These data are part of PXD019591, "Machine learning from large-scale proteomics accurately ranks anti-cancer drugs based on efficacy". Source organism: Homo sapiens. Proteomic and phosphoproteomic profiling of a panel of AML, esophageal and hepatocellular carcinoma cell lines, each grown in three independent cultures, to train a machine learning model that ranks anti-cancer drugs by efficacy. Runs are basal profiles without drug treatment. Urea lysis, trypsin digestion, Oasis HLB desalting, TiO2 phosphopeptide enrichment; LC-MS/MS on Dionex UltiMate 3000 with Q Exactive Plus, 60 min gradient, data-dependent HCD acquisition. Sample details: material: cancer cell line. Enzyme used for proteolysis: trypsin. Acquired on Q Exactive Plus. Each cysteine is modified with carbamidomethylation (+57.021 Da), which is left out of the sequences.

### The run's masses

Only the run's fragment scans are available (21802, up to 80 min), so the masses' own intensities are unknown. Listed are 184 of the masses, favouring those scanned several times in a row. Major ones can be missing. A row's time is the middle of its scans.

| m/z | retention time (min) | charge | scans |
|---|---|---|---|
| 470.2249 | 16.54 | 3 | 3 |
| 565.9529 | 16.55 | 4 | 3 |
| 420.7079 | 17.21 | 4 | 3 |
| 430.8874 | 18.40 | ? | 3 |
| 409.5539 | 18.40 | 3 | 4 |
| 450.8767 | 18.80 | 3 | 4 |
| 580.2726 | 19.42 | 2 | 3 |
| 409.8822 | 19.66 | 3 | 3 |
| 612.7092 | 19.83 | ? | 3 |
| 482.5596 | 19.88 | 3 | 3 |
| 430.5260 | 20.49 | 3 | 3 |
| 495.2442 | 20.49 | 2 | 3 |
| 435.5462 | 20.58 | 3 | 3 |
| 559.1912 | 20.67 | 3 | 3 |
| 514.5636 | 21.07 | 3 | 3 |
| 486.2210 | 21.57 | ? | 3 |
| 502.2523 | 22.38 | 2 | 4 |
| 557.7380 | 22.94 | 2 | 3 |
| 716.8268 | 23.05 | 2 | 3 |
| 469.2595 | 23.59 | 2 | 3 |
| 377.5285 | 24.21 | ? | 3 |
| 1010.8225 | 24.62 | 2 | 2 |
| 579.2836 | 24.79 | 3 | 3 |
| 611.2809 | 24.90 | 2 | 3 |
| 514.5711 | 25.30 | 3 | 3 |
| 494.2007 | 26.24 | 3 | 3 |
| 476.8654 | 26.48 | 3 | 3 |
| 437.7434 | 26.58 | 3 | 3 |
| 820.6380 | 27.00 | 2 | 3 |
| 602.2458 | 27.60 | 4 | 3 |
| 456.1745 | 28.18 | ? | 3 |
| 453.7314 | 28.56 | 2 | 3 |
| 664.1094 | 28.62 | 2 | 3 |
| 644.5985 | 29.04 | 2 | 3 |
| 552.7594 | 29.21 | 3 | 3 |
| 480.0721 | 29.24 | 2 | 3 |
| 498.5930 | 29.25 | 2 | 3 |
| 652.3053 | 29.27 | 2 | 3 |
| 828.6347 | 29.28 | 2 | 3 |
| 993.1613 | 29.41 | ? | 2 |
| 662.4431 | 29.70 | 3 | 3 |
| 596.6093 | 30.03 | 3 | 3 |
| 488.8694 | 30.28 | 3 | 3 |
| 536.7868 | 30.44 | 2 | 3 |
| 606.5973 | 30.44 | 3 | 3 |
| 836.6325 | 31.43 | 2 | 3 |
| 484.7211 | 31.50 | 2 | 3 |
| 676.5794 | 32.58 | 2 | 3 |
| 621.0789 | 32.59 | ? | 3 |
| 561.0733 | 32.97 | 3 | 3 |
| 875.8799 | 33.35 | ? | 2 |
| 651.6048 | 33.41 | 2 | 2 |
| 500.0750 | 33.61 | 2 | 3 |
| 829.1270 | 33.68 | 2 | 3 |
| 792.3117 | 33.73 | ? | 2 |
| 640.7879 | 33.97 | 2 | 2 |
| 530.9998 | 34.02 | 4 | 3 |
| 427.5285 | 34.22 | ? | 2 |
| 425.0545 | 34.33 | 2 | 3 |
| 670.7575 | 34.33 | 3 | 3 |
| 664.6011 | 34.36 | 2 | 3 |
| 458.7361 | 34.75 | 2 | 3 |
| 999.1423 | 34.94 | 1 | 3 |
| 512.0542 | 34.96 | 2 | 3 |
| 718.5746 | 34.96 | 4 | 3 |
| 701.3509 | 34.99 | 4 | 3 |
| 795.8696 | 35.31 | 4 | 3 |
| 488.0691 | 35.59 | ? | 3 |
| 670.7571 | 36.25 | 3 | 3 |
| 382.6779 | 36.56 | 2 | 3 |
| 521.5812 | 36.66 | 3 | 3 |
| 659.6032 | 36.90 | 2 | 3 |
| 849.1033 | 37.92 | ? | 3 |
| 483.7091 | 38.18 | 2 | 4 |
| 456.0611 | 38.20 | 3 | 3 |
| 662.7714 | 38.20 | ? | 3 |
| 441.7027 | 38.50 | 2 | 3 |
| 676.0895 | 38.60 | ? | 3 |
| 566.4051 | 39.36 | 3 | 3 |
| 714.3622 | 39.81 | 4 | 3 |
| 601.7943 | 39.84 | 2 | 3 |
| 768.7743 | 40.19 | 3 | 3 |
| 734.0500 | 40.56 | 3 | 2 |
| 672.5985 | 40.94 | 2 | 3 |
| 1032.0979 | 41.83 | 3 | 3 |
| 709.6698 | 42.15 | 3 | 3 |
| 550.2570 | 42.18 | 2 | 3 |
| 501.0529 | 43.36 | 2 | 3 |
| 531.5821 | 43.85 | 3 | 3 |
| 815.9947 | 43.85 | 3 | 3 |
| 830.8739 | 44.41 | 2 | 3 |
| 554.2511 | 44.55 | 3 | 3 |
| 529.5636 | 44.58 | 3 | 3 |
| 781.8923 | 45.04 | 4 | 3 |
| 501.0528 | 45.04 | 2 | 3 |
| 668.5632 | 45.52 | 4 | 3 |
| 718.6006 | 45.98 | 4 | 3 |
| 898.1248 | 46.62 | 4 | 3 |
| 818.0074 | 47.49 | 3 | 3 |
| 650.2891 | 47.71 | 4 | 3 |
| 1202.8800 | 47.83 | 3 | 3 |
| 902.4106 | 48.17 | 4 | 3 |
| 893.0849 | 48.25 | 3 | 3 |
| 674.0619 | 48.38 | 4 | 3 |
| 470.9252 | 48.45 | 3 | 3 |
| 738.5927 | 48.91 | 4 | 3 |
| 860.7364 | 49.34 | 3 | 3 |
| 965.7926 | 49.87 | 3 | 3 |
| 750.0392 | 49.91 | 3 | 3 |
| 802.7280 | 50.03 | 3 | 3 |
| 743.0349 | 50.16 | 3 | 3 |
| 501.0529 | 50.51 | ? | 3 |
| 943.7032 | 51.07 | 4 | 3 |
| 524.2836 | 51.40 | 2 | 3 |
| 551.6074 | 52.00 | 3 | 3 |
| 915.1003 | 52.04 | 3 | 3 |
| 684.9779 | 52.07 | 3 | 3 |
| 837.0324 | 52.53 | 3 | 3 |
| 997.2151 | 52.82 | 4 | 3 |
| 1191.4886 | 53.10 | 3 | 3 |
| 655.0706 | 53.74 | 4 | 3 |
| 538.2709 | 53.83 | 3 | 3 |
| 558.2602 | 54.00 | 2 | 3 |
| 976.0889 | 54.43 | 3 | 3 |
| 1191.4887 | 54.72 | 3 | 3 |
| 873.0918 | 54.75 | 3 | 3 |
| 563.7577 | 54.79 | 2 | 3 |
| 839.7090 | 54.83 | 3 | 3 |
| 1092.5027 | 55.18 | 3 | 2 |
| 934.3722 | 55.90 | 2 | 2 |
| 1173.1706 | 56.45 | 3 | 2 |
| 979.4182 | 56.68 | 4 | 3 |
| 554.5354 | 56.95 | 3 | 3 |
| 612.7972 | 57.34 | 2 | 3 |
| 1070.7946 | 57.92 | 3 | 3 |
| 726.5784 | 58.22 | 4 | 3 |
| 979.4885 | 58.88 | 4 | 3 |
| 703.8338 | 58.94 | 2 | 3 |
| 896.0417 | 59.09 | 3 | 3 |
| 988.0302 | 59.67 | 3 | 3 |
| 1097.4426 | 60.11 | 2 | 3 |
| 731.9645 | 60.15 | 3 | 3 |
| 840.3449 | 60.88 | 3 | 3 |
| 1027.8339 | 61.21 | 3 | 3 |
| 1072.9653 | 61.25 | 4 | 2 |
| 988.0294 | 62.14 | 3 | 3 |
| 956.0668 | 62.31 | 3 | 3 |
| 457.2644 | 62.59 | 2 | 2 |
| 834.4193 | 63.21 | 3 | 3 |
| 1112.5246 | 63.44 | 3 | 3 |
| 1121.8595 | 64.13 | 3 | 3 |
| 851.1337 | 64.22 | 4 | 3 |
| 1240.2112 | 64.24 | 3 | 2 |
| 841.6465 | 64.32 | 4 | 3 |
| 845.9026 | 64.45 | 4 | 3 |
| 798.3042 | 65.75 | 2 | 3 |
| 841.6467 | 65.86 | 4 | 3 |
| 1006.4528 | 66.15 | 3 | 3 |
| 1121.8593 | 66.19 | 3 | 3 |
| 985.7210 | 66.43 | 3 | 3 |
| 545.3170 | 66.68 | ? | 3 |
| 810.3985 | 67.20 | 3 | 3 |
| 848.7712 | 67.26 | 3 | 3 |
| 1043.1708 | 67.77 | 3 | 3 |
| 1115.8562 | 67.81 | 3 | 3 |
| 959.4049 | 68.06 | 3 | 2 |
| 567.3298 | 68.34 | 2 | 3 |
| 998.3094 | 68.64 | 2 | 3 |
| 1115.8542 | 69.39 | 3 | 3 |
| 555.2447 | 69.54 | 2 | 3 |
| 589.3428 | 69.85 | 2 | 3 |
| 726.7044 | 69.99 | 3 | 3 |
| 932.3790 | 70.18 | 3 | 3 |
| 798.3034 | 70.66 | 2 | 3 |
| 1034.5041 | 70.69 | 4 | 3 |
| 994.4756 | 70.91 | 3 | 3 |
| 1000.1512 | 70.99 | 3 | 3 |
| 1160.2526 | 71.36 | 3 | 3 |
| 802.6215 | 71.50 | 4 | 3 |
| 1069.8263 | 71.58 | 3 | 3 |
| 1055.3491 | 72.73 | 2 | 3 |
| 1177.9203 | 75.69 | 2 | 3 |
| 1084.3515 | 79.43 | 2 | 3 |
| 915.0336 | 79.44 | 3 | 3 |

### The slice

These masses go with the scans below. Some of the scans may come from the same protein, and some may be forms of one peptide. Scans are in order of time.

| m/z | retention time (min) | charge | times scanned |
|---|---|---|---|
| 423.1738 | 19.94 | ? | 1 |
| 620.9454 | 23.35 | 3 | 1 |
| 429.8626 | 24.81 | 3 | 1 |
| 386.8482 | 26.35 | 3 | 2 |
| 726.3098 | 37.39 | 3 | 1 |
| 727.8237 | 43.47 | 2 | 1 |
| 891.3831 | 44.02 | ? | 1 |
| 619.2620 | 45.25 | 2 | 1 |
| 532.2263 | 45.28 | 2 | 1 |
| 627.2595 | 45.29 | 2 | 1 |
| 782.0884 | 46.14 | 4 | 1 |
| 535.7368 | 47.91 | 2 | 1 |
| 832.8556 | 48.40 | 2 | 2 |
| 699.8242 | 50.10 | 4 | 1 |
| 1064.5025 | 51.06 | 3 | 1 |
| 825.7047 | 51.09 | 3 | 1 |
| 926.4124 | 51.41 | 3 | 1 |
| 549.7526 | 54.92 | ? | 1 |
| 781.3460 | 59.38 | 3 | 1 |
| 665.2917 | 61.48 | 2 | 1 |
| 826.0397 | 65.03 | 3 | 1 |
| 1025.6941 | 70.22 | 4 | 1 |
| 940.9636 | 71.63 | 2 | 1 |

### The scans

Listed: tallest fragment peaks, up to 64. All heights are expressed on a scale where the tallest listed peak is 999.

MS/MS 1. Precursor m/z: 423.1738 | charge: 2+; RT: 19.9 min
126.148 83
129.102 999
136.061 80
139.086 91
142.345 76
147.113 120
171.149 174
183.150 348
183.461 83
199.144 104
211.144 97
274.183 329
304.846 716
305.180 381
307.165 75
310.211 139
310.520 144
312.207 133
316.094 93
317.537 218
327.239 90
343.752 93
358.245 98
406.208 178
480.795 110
Proposed peptide: KS(+79.97)SGSGDK
How sure: outside chance, 25%
Close rivals: KSS(+79.97)GSGDK (outside chance, 15%)
Marked peaks, assuming the first:
m/z 129.102: y1-H2O
m/z 147.113: y1

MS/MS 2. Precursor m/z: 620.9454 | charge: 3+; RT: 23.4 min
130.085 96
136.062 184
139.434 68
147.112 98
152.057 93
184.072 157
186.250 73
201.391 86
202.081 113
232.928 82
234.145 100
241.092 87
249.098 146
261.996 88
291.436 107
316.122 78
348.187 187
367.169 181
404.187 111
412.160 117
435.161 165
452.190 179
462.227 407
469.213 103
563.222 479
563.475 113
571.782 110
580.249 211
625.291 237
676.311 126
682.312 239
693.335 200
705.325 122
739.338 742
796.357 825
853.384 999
Proposed peptide: QHGEQLGGGGSGGGGYNNSK
How sure: secure, 99%
Marked peaks:
m/z 130.085: y1-NH3
m/z 147.112: y1
m/z 184.072: int. NS-H2O
m/z 202.081: int. NS
m/z 234.145: y2
m/z 249.098: b2-NH3
m/z 348.187: y3
m/z 367.169: b7-NH3^2+
m/z 404.187: b8^2+
m/z 435.161: b4-NH3
m/z 452.190: b4
m/z 462.227: y4
m/z 563.222: b5-NH3
m/z 580.249: b5
m/z 625.291: y5
m/z 676.311: b6-NH3
m/z 682.312: y6
m/z 693.335: b6
m/z 705.325: y16^2+
m/z 739.338: y7
m/z 796.357: y8
m/z 853.384: y9

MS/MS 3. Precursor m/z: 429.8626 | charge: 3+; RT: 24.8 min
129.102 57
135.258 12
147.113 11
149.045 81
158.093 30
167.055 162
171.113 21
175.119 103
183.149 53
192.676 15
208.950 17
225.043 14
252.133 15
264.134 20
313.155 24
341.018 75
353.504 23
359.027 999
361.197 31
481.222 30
Proposed peptide: no confident match

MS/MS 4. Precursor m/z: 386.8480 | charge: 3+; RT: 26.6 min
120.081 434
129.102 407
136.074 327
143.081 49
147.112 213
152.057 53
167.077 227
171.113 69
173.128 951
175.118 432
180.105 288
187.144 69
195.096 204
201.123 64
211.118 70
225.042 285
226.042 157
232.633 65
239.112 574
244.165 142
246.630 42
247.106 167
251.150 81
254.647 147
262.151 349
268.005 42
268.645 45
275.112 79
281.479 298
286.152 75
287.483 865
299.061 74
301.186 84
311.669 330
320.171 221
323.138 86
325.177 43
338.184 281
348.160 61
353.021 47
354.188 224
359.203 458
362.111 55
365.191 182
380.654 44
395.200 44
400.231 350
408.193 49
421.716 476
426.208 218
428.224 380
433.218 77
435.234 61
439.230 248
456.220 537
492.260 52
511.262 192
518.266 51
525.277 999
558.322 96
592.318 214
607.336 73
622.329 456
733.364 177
Proposed peptide: SLHTPPS(+79.97)PSR
How sure: secure, 99%
Marked peaks:
m/z 173.128: a2
m/z 175.118: y1
m/z 180.105: y3^2+
m/z 201.123: b2
m/z 211.118: int. HT-CO
m/z 239.112: int. HT
m/z 251.150: int. LH
m/z 262.151: y2
m/z 268.645: b5^2+
m/z 311.669: y6-H3PO4^2+
m/z 320.171: b3-H2O
m/z 338.184: b3
m/z 354.188: parent-H3PO4^3+
m/z 359.203: y3
m/z 362.111: int. PPS(+79.97)
m/z 428.224: y4-H3PO4
m/z 433.218: int. HTPP
m/z 439.230: b4
m/z 518.266: b5-H2O
m/z 525.277: y5-H3PO4
m/z 622.329: y6-H3PO4

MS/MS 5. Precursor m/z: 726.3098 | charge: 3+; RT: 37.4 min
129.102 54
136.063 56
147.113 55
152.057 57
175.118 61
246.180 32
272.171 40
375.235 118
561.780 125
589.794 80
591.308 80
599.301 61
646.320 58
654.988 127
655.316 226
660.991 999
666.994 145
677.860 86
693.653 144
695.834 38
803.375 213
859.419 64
Proposed peptide: NAHS(+79.97)RLES(+79.97)YRPDTDLSR
How sure: favoured, 75%
Close rivals: NAHSRLES(+79.97)Y(+79.97)RPDTDLSR (outside chance, 5%); NAHS(+79.97)RLESY(+79.97)RPDTDLSR (outside chance, 5%)
Marked peaks, assuming the first:
m/z 175.118: y1
m/z 375.235: y3
m/z 561.780: y9^2+
m/z 591.308: y5
m/z 693.653: parent-H3PO4^3+

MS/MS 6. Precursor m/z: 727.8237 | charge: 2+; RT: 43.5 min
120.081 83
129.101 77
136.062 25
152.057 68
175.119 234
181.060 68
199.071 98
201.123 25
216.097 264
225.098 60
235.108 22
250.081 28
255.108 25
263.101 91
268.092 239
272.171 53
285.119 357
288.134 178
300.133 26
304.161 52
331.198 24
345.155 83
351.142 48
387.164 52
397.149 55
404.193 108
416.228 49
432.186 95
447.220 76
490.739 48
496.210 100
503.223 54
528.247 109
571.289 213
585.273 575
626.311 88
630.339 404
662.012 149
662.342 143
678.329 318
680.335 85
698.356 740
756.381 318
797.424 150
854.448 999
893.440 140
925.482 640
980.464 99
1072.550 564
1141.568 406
Proposed peptide: SQS(+79.97)FAGVLGSHER
How sure: secure, 99%
Marked peaks:
m/z 120.081: immonium F
m/z 175.119: y1
m/z 199.071: b2-NH3
m/z 216.097: b2
m/z 225.098: int. SH
m/z 285.119: b3-H3PO4
m/z 304.161: y2
m/z 432.186: b4-H3PO4
m/z 503.223: b5-H3PO4
m/z 528.247: y4
m/z 571.289: y11-H3PO4^2+
m/z 585.273: y5
m/z 698.356: y6
m/z 797.424: y7
m/z 854.448: y8
m/z 925.482: y9
m/z 1072.550: y10
m/z 1141.568: y11-H3PO4

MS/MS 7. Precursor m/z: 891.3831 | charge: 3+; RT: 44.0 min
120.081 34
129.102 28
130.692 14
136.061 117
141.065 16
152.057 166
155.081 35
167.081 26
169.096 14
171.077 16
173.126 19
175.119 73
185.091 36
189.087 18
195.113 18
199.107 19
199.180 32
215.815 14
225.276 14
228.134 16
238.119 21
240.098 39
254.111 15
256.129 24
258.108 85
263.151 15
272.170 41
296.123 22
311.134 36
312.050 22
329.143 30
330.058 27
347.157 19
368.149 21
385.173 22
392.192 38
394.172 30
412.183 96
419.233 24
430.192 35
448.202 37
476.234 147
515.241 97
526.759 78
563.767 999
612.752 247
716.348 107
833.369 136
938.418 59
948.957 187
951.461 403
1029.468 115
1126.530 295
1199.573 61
Proposed peptide: TSS(+79.97)PRS(+79.97)PPSSSEIFTPAHEENVR
How sure: favoured, 75%
Marked peaks:
m/z 120.081: immonium F
m/z 171.077: b2-H2O
m/z 175.119: y1
m/z 189.087: b2
m/z 258.108: b3-H3PO4
m/z 392.192: y6^2+
m/z 476.234: y8^2+
m/z 526.759: y9^2+
m/z 948.957: y17^2+
m/z 951.461: y8
m/z 1199.573: y10

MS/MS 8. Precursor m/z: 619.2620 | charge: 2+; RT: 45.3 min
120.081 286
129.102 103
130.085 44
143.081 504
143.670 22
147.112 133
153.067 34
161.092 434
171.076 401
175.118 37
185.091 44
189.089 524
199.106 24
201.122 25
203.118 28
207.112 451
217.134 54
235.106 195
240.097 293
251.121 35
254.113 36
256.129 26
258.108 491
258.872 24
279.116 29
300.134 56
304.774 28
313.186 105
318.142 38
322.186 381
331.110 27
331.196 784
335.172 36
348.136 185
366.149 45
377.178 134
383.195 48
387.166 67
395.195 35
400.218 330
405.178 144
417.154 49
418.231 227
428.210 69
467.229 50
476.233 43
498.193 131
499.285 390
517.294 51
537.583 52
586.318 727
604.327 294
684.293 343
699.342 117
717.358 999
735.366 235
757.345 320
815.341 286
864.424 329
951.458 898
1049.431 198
Proposed peptide: STSFMSVS(+79.97)PSK
How sure: probable, 90%
Close rivals: STSFMS(+79.97)VSPSK (outside chance, 5%)
Marked peaks, assuming the first:
m/z 120.081: immonium F
m/z 129.102: y1-H2O
m/z 130.085: y1-NH3
m/z 147.112: y1
m/z 161.092: a2
m/z 171.076: b2-H2O
m/z 185.091: int. PS
m/z 189.089: b2
m/z 207.112: int. SF-CO
m/z 235.106: int. SF
m/z 251.121: int. FM-CO
m/z 258.108: b3-H2O
m/z 279.116: int. FM
m/z 313.186: y3-H2O
m/z 331.196: y3
m/z 348.136: int. SFM-H2O
m/z 366.149: int. SFM
m/z 400.218: y4-H3PO4
m/z 405.178: b4-H2O
m/z 476.233: y9-H3PO4^2+
m/z 498.193: y4
m/z 499.285: y5-H3PO4
m/z 586.318: y6-H3PO4
m/z 684.293: y6
m/z 717.358: y7-H3PO4
m/z 815.341: y7
m/z 864.424: y8-H3PO4
m/z 951.458: y9-H3PO4
m/z 1049.431: y9

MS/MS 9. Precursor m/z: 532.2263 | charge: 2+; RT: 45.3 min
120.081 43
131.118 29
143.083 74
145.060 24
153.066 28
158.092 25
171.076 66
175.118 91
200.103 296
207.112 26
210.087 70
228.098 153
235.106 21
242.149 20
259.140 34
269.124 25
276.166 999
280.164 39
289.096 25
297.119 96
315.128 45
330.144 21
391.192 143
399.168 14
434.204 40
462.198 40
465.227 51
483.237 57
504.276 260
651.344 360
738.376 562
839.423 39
Proposed peptide: GS(+79.97)TSFLDTR
How sure: probable, 90%
Close rivals: GST(+79.97)SFLDTR (outside chance, 5%)
Marked peaks, assuming the first:
m/z 120.081: immonium F
m/z 158.092: y1-NH3
m/z 175.118: y1
m/z 207.112: int. SF-CO
m/z 228.098: b3-H3PO4
m/z 235.106: int. SF
m/z 259.140: y2-NH3
m/z 276.166: y2
m/z 315.128: b4-H3PO4
m/z 391.192: y3
m/z 462.198: b5-H3PO4
m/z 483.237: parent-H3PO4^2+
m/z 504.276: y4
m/z 651.344: y5
m/z 738.376: y6
m/z 839.423: y7

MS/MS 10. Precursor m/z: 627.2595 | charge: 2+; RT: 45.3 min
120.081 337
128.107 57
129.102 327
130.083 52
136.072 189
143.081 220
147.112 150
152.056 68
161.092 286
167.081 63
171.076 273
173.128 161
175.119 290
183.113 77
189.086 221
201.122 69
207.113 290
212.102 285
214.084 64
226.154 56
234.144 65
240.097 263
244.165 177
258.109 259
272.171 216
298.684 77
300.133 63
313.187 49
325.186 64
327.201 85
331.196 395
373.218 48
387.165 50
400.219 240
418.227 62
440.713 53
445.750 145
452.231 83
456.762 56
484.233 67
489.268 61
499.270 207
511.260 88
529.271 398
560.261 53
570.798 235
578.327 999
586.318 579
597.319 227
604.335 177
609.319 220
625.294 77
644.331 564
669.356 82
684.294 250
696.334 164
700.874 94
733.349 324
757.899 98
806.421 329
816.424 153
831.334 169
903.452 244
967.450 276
Compared with scan 8, this peptide measures about 16.00 Da heavier. The peaks in common include that scan's b2, y1, y3 and y6. Shifted by that mass: that scan's y7 to 831.334.
Proposed peptide: STSFM(+15.99)SVS(+79.97)PSK
How sure: favoured, 65%
Close rivals: STSFM(+15.99)S(+79.97)VSPSK (outside chance, 30%)
Marked peaks, assuming the first:
m/z 120.081: immonium F
m/z 129.102: y1-H2O
m/z 147.112: y1
m/z 161.092: a2
m/z 171.076: b2-H2O
m/z 189.086: b2
m/z 234.144: y2
m/z 258.109: b3-H2O
m/z 313.187: y3-H2O
m/z 331.196: y3
m/z 400.219: y4-H3PO4
m/z 440.713: y8-H3PO4^2+
m/z 484.233: y9-H3PO4^2+
m/z 586.318: y6-H3PO4
m/z 684.294: y6
m/z 733.349: y7-H3PO4
m/z 831.334: y7
m/z 967.450: y9-H3PO4

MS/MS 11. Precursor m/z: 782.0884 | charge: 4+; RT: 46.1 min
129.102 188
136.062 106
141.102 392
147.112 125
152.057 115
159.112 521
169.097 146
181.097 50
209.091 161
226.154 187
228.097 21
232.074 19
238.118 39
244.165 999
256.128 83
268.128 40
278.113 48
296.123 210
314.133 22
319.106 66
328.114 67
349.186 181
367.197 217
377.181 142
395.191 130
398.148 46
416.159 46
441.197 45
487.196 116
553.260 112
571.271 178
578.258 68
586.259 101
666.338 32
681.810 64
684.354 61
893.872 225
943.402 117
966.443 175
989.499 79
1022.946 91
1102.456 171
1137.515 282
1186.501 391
Proposed peptide: EPSVPASCAVSATYERS(+79.97)PS(+79.97)PAHLPDDPK
How sure: outside chance, 15%
Close rivals: EPSVPAS(+79.97)CAVSATYERSPS(+79.97)PAHLPDDPK (outside chance, 10%); EPSVPAS(+79.97)CAVSATYERS(+79.97)PSPAHLPDDPK (outside chance, 10%); EPSVPASCAVS(+79.97)ATYERSPS(+79.97)PAHLPDDPK (outside chance, 5%)
Marked peaks, assuming the first:
m/z 129.102: y1-H2O
m/z 147.112: y1
m/z 209.091: b2-H2O
m/z 226.154: y2-H2O
m/z 238.118: int. PAS-H2O
m/z 244.165: y2
m/z 256.128: int. PAS
m/z 296.123: b3-H2O
m/z 314.133: b3
m/z 319.106: int. ASC
m/z 328.114: int. PDD
m/z 395.191: b4-H2O
m/z 416.159: int. PASC
m/z 441.197: int. LPDD
m/z 487.196: int. PASCA
m/z 553.260: y5-H2O
m/z 571.271: y5
m/z 586.259: int. PASCAV
m/z 666.338: y6-H2O
m/z 684.354: y6
m/z 989.499: y9

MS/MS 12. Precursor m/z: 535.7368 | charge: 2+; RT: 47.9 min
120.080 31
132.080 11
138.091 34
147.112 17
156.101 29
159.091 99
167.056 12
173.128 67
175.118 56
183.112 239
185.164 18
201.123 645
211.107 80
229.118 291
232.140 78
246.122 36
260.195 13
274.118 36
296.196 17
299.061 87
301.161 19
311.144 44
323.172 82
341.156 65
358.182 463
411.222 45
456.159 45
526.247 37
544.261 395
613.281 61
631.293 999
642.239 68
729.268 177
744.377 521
Proposed peptide: EVISWGS(+79.97)GR
How sure: secure, 99%
Marked peaks:
m/z 159.091: immonium W
m/z 175.118: y1
m/z 201.123: a2
m/z 211.107: b2-H2O
m/z 229.118: b2
m/z 232.140: y2
m/z 246.122: int. SW-CO
m/z 274.118: int. SW
m/z 301.161: y3-H3PO4
m/z 358.182: y4-H3PO4
m/z 411.222: b4-H2O
m/z 456.159: y4
m/z 544.261: y5-H3PO4
m/z 631.293: y6-H3PO4
m/z 642.239: y5
m/z 729.268: y6
m/z 744.377: y7-H3PO4

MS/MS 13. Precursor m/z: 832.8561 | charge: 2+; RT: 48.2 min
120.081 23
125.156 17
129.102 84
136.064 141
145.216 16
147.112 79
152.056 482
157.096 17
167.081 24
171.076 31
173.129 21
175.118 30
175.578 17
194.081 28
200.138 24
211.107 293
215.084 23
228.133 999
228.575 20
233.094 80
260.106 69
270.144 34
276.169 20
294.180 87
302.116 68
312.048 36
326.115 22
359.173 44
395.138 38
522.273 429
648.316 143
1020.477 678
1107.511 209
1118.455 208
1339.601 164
Proposed peptide: VQMTSPSSTGS(+79.97)PMFK
How sure: probable, 95%
Marked peaks:
m/z 120.081: immonium F
m/z 129.102: y1-H2O
m/z 147.112: y1
m/z 200.138: a2
m/z 211.107: b2-NH3
m/z 215.084: int. MT-H2O
m/z 228.133: b2
m/z 233.094: int. MT
m/z 260.106: int. QM
m/z 276.169: y2-H2O
m/z 294.180: y2
m/z 359.173: b3
m/z 522.273: y4
m/z 648.316: y6-H3PO4
m/z 1020.477: y10-H3PO4
m/z 1107.511: y11-H3PO4
m/z 1118.455: y10
m/z 1339.601: y13-H3PO4

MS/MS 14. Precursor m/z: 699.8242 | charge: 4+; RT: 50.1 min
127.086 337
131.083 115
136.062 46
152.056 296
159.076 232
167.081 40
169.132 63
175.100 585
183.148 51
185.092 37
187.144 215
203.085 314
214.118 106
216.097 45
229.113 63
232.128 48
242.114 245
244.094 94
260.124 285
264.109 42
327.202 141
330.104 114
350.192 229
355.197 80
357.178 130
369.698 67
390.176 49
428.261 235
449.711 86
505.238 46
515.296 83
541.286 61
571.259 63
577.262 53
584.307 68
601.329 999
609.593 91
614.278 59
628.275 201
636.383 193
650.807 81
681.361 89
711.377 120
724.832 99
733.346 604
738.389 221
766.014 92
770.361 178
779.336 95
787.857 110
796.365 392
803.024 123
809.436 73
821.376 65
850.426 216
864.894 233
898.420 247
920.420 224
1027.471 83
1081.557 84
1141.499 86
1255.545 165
Proposed peptide: TGTLQDLIQHGS(+79.97)PINNECHPSLER
How sure: secure, 99%
Marked peaks:
m/z 131.083: a2
m/z 159.076: b2
m/z 167.081: int. PS-H2O
m/z 185.092: int. PS
m/z 216.097: int. QD-CO
m/z 232.128: a3
m/z 242.114: b3-H2O
m/z 244.094: int. QD
m/z 260.124: b3
m/z 355.197: b4-H2O
m/z 357.178: int. LQD
m/z 369.698: y6^2+
m/z 449.711: y7^2+
m/z 571.259: y9^2+
m/z 584.307: y5-NH3
m/z 601.329: y5
m/z 609.593: y15^3+
m/z 628.275: y10^2+
m/z 724.832: y12-NH3^2+
m/z 733.346: y12^2+
m/z 738.389: y6
m/z 766.014: y19^3+
m/z 796.365: y14-H3PO4^2+
m/z 864.894: y15-H3PO4^2+
m/z 898.420: y7
m/z 1027.471: y8
m/z 1141.499: y9
m/z 1255.545: y10

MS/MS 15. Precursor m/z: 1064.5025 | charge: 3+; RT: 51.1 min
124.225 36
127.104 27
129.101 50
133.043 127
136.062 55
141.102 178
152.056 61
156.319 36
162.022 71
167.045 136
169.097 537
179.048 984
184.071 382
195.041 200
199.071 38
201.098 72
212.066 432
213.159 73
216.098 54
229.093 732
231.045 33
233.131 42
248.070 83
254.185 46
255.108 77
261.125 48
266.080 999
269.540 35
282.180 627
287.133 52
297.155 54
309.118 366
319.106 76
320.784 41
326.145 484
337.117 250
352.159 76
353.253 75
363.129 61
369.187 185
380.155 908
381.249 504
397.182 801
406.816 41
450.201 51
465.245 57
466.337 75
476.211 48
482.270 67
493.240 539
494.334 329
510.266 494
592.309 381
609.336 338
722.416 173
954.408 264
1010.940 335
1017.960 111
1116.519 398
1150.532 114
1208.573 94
Proposed peptide: NNPAIVIIGNNGQIHYDHQNDGASQALASC
How sure: probable, 90%
Marked peaks:
m/z 133.043: immonium C(cam)
m/z 141.102: int. PA-CO
m/z 169.097: int. PA
m/z 179.048: y1
m/z 201.098: a2
m/z 212.066: b2-NH3
m/z 213.159: int. IV
m/z 216.098: int. SQ
m/z 229.093: b2
m/z 248.070: y2-H2O
m/z 266.080: y2
m/z 282.180: int. PAI
m/z 287.133: int. ASQ
m/z 309.118: b3-NH3
m/z 319.106: y3-H2O
m/z 326.145: b3
m/z 337.117: y3
m/z 369.187: a4
m/z 380.155: b4-NH3
m/z 381.249: int. PAIV
m/z 397.182: b4
m/z 450.201: y4
m/z 482.270: a5
m/z 493.240: b5-NH3
m/z 494.334: int. PAIVI
m/z 510.266: b5
m/z 592.309: b6-NH3
m/z 609.336: b6
m/z 722.416: b7

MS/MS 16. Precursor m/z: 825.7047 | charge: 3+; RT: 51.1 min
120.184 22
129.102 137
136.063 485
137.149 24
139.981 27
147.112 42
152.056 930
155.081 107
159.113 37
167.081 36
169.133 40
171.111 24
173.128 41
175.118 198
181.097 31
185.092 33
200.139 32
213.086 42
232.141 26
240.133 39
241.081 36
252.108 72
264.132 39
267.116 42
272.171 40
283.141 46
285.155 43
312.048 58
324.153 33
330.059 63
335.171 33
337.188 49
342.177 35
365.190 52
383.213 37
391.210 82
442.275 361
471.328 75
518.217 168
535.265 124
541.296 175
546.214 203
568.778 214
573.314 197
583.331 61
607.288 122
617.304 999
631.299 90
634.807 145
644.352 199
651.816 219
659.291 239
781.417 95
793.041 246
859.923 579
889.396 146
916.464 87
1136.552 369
Proposed peptide: not identified

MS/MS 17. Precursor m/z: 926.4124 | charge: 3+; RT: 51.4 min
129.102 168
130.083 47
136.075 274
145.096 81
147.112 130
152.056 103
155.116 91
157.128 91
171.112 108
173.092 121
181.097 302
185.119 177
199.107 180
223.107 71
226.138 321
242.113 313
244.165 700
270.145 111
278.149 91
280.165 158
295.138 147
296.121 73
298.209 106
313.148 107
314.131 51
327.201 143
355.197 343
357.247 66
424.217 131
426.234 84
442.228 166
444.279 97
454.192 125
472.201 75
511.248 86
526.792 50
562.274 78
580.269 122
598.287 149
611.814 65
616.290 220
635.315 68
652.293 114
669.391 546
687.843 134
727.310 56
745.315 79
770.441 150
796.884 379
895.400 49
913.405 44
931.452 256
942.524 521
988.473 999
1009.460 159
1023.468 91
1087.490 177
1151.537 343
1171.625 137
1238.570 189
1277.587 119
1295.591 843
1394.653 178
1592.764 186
Proposed peptide: TASISSSPSEGTPTVGS(+79.97)YGCTPQ(+0.98)SLPK
How sure: probable, 90%
Marked peaks:
m/z 129.102: y1-H2O
m/z 136.075: immonium Y
m/z 145.096: a2
m/z 147.112: y1
m/z 173.092: b2
m/z 242.113: b3-H2O
m/z 244.165: y2
m/z 296.121: int. PSE-H2O
m/z 314.131: int. PSE
m/z 355.197: b4-H2O
m/z 357.247: y3
m/z 442.228: b5-H2O
m/z 444.279: y4
m/z 472.201: int. PSEGT
m/z 616.290: b7-H2O
m/z 931.452: y8
m/z 988.473: y9
m/z 1023.468: y20-H3PO4^2+
m/z 1087.490: b12-H2O
m/z 1151.537: y10
m/z 1277.587: y12-H3PO4

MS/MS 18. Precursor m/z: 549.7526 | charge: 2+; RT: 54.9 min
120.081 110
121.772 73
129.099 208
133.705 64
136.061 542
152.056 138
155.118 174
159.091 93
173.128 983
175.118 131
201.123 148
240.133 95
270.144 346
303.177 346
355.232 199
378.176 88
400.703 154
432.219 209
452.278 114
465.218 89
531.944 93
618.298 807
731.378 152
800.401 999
Proposed peptide: SLS(+79.97)LWEQR
How sure: secure, 99%
Marked peaks:
m/z 159.091: immonium W
m/z 173.128: a2
m/z 175.118: y1
m/z 201.123: b2
m/z 270.144: b3-H3PO4
m/z 303.177: y2
m/z 400.703: y6-H3PO4^2+
m/z 432.219: y3
m/z 618.298: y4
m/z 731.378: y5
m/z 800.401: y6-H3PO4

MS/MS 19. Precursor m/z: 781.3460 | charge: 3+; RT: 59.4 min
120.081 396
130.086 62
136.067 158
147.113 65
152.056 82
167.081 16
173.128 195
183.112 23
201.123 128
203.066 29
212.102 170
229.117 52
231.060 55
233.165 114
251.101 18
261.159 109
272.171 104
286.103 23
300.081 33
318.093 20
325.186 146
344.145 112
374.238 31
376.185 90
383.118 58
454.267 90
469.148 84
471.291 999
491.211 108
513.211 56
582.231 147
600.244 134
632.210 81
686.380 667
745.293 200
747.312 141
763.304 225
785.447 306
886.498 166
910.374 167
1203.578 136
Proposed peptide: YSSCS(+79.97)TIFLDDSTVSQPNLK
How sure: outside chance, 30%
Close rivals: YSS(+79.97)CSTIFLDDSTVSQPNLK (outside chance, 30%); YSSCST(+79.97)IFLDDSTVSQPNLK (outside chance, 25%)
Marked peaks, assuming the first:
m/z 120.081: immonium F
m/z 130.086: y1-NH3
m/z 147.113: y1
m/z 173.128: int. TV-CO
m/z 183.112: int. TV-H2O
m/z 201.123: int. TV
m/z 203.066: int. DS
m/z 212.102: int. PN
m/z 229.117: int. LD
m/z 231.060: int. DD
m/z 233.165: int. IF-CO
m/z 251.101: b2
m/z 261.159: int. IF
m/z 300.081: int. DDS-H2O
m/z 318.093: int. DDS
m/z 325.186: int. PNL
m/z 344.145: int. LDD
m/z 374.238: y3
m/z 376.185: int. FLD
m/z 454.267: y4-NH3
m/z 471.291: y4
m/z 491.211: int. FLDD
m/z 686.380: y6
m/z 785.447: y7
m/z 886.498: y8
m/z 1203.578: y11

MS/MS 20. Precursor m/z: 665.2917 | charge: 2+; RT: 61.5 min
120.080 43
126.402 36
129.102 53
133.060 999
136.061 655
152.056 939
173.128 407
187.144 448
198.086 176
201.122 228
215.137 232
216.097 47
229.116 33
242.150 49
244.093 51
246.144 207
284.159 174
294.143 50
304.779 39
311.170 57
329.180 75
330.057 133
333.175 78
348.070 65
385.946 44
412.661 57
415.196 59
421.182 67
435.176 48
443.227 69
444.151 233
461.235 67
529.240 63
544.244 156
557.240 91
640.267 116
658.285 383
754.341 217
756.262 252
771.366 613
Proposed peptide: TLS(+79.97)MENIQSLN
How sure: probable, 95%
Marked peaks:
m/z 133.060: y1
m/z 173.128: int. SL-CO
m/z 187.144: a2
m/z 198.086: int. QS-H2O
m/z 201.122: int. SL
m/z 215.137: b2
m/z 216.097: int. QS
m/z 229.116: y2-NH3
m/z 242.150: int. IQ
m/z 244.093: int. EN
m/z 246.144: y2
m/z 284.159: b3-H3PO4
m/z 311.170: int. IQS-H2O
m/z 329.180: int. IQS
m/z 333.175: y3
m/z 415.196: b4-H3PO4
m/z 443.227: y4-H2O
m/z 461.235: y4
m/z 544.244: b5-H3PO4
m/z 658.285: b6-H3PO4
m/z 756.262: b6
m/z 771.366: b7-H3PO4

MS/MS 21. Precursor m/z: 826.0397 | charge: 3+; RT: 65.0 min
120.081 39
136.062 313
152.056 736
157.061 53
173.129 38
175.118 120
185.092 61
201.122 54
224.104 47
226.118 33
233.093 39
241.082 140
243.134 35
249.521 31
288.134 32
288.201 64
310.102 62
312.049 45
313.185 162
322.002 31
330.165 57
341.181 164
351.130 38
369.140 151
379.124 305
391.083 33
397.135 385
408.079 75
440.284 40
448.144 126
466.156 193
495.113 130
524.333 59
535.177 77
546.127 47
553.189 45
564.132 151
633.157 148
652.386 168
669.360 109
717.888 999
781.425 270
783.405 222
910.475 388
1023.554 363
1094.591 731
Proposed peptide: (-17.03)-QES(+79.97)SSSLEMPSGVALEEGAHVLR
How sure: probable, 95%
Marked peaks:
m/z 173.129: int. SL-CO
m/z 175.118: y1
m/z 185.092: int. PS
m/z 201.122: int. SL
m/z 241.082: b2
m/z 243.134: int. LE
m/z 288.201: y2
m/z 310.102: b3-H3PO4
m/z 330.165: int. SLE
m/z 341.181: int. PSGV
m/z 397.135: b4-H3PO4
m/z 408.079: b3
m/z 495.113: b4
m/z 524.333: y4
m/z 564.132: b5-H2O
m/z 652.386: y6
m/z 669.360: y13^2+
m/z 717.888: y14^2+
m/z 781.425: y7
m/z 783.405: y15^2+
m/z 910.475: y8
m/z 1023.554: y9
m/z 1094.591: y10

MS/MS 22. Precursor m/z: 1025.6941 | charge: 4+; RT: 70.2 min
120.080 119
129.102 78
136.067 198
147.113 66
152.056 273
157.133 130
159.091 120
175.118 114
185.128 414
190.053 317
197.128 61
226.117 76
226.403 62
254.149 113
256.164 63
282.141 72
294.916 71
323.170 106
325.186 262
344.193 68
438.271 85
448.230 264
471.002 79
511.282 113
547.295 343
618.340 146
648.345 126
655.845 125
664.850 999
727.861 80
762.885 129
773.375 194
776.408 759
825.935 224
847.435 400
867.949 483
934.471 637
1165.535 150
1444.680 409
Proposed peptide: ALAS(+79.97)IYS(+79.97)PDHTNNSFSSNPSTPVGS(+79.97)PPSLSAGTAVWSR
How sure: uncertain, 40%
Close rivals: ALASIY(+79.97)S(+79.97)PDHTNNSFSSNPSTPVGS(+79.97)PPSLSAGTAVWSR (outside chance, 20%)
Marked peaks, assuming the first:
m/z 120.080: immonium F
m/z 157.133: a2
m/z 159.091: immonium W
m/z 175.118: y1
m/z 185.128: b2
m/z 197.128: int. PV
m/z 254.149: int. PVG
m/z 256.164: b3
m/z 325.186: b4-H3PO4
m/z 438.271: b5-H3PO4
m/z 448.230: y3
m/z 547.295: y4
m/z 618.340: y5
m/z 655.845: y13-H2O^2+
m/z 664.850: y13^2+
m/z 727.861: y15-H3PO4^2+
m/z 776.408: y7
m/z 825.935: y17-H3PO4^2+
m/z 847.435: y8
m/z 934.471: y9

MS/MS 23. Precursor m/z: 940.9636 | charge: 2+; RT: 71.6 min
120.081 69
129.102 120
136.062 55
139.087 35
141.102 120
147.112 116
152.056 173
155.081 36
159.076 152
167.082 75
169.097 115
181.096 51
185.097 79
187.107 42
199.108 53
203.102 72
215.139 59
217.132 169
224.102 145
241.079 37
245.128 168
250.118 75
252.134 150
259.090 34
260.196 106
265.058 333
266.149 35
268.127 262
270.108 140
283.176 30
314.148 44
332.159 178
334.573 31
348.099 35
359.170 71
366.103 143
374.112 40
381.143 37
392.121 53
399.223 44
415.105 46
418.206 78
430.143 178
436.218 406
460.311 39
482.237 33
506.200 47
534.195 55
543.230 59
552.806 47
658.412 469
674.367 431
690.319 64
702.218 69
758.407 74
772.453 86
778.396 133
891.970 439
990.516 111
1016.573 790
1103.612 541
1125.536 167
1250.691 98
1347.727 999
Proposed peptide: S(+79.97)PTPAPFSPFNPTSLIK
How sure: secure, 99%
Marked peaks:
m/z 120.081: immonium F
m/z 129.102: y1-H2O
m/z 141.102: int. PA-CO
m/z 147.112: y1
m/z 167.082: b2-H3PO4
m/z 169.097: int. PA
m/z 181.096: int. PT-H2O
m/z 199.108: int. PT
m/z 217.132: int. PF-CO
m/z 245.128: int. PF
m/z 260.196: y2
m/z 265.058: b2
m/z 266.149: int. PAP
m/z 268.127: b3-H3PO4
m/z 314.148: int. PFS-H2O
m/z 332.159: int. PFS
m/z 359.170: int. PFN
m/z 366.103: b3
m/z 399.223: int. PTSL
m/z 436.218: b5-H3PO4
m/z 460.311: y4
m/z 506.200: a5
m/z 534.195: b5
m/z 658.412: y6
m/z 674.367: y12^2+
m/z 690.319: int. PFSPFN
m/z 758.407: y14^2+
m/z 772.453: y7
m/z 891.970: parent-H3PO4^2+
m/z 1016.573: y9
m/z 1103.612: y10
m/z 1125.536: b11-H3PO4
m/z 1347.727: y12

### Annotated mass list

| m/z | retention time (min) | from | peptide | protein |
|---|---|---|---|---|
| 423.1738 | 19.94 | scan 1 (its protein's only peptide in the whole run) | KS(+79.97)SGSGDK (only a guess) | CABYR (or a close relative), if the peptide is right (rests on one peptide) |
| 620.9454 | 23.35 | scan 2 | QHGEQLGGGGSGGGGYNNSK | PUM1 |
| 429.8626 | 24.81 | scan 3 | unknown | - |
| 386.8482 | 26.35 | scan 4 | SLHTPPS(+79.97)PSR | CNOT2 |
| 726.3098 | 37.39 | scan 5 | NAHS(+79.97)RLES(+79.97)YRPDTDLSR (site uncertain) | CCNY |
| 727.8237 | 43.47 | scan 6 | SQS(+79.97)FAGVLGSHER | RIPOR1 |
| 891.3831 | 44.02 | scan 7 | TSS(+79.97)PRS(+79.97)PPSSSEIFTPAHEENVR (uncertain) | MCRIP1, if the peptide is right |
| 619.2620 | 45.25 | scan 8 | STSFMSVS(+79.97)PSK (site uncertain) | DEPTOR |
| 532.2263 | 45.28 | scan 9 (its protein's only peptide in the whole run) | GS(+79.97)TSFLDTR (site uncertain) | TBC1D10C (rests on one peptide) |
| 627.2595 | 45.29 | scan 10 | STSFM(+15.99)SVS(+79.97)PSK (site uncertain) | DEPTOR |
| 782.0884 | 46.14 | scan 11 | EPSVPASCAVSATYERS(+79.97)PS(+79.97)PAHLPDDPK (only a guess) | LARP4B, if the peptide is right |
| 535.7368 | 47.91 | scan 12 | EVISWGS(+79.97)GR | ATXN2 |
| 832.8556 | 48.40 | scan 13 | VQMTSPSSTGS(+79.97)PMFK | NUP153 |
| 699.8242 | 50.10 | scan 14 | TGTLQDLIQHGS(+79.97)PINNECHPSLER | TASOR2 |
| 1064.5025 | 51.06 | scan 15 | NNPAIVIIGNNGQIHYDHQNDGASQALASC | LMAN1 |
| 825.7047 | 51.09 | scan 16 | unknown | - |
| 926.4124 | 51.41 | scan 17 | TASISSSPSEGTPTVGS(+79.97)YGCTPQ(+0.98)SLPK | LARP1 |
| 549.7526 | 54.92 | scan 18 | SLS(+79.97)LWEQR | RIN1 |
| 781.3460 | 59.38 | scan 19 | YSSCS(+79.97)TIFLDDSTVSQPNLK (site uncertain) | CCNY |
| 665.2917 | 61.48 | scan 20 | TLS(+79.97)MENIQSLN | ERC1 (or a close relative) |
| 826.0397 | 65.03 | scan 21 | (-17.03)-QES(+79.97)SSSLEMPSGVALEEGAHVLR | TRAPPC10 |
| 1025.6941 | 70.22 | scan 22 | ALAS(+79.97)IYS(+79.97)PDHTNNSFSSNPSTPVGS(+79.97)PPSLSAGTAVWSR (only a guess) | TCF4, if the peptide is right |
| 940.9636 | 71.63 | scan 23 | S(+79.97)PTPAPFSPFNPTSLIK | ELF4 |

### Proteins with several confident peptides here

- Scans 5 and 19: 2 peptides of Cyclin-Y (CCNY, Q8ND76). These scans cover residues 18-34 and 98-117 of its 341 residues.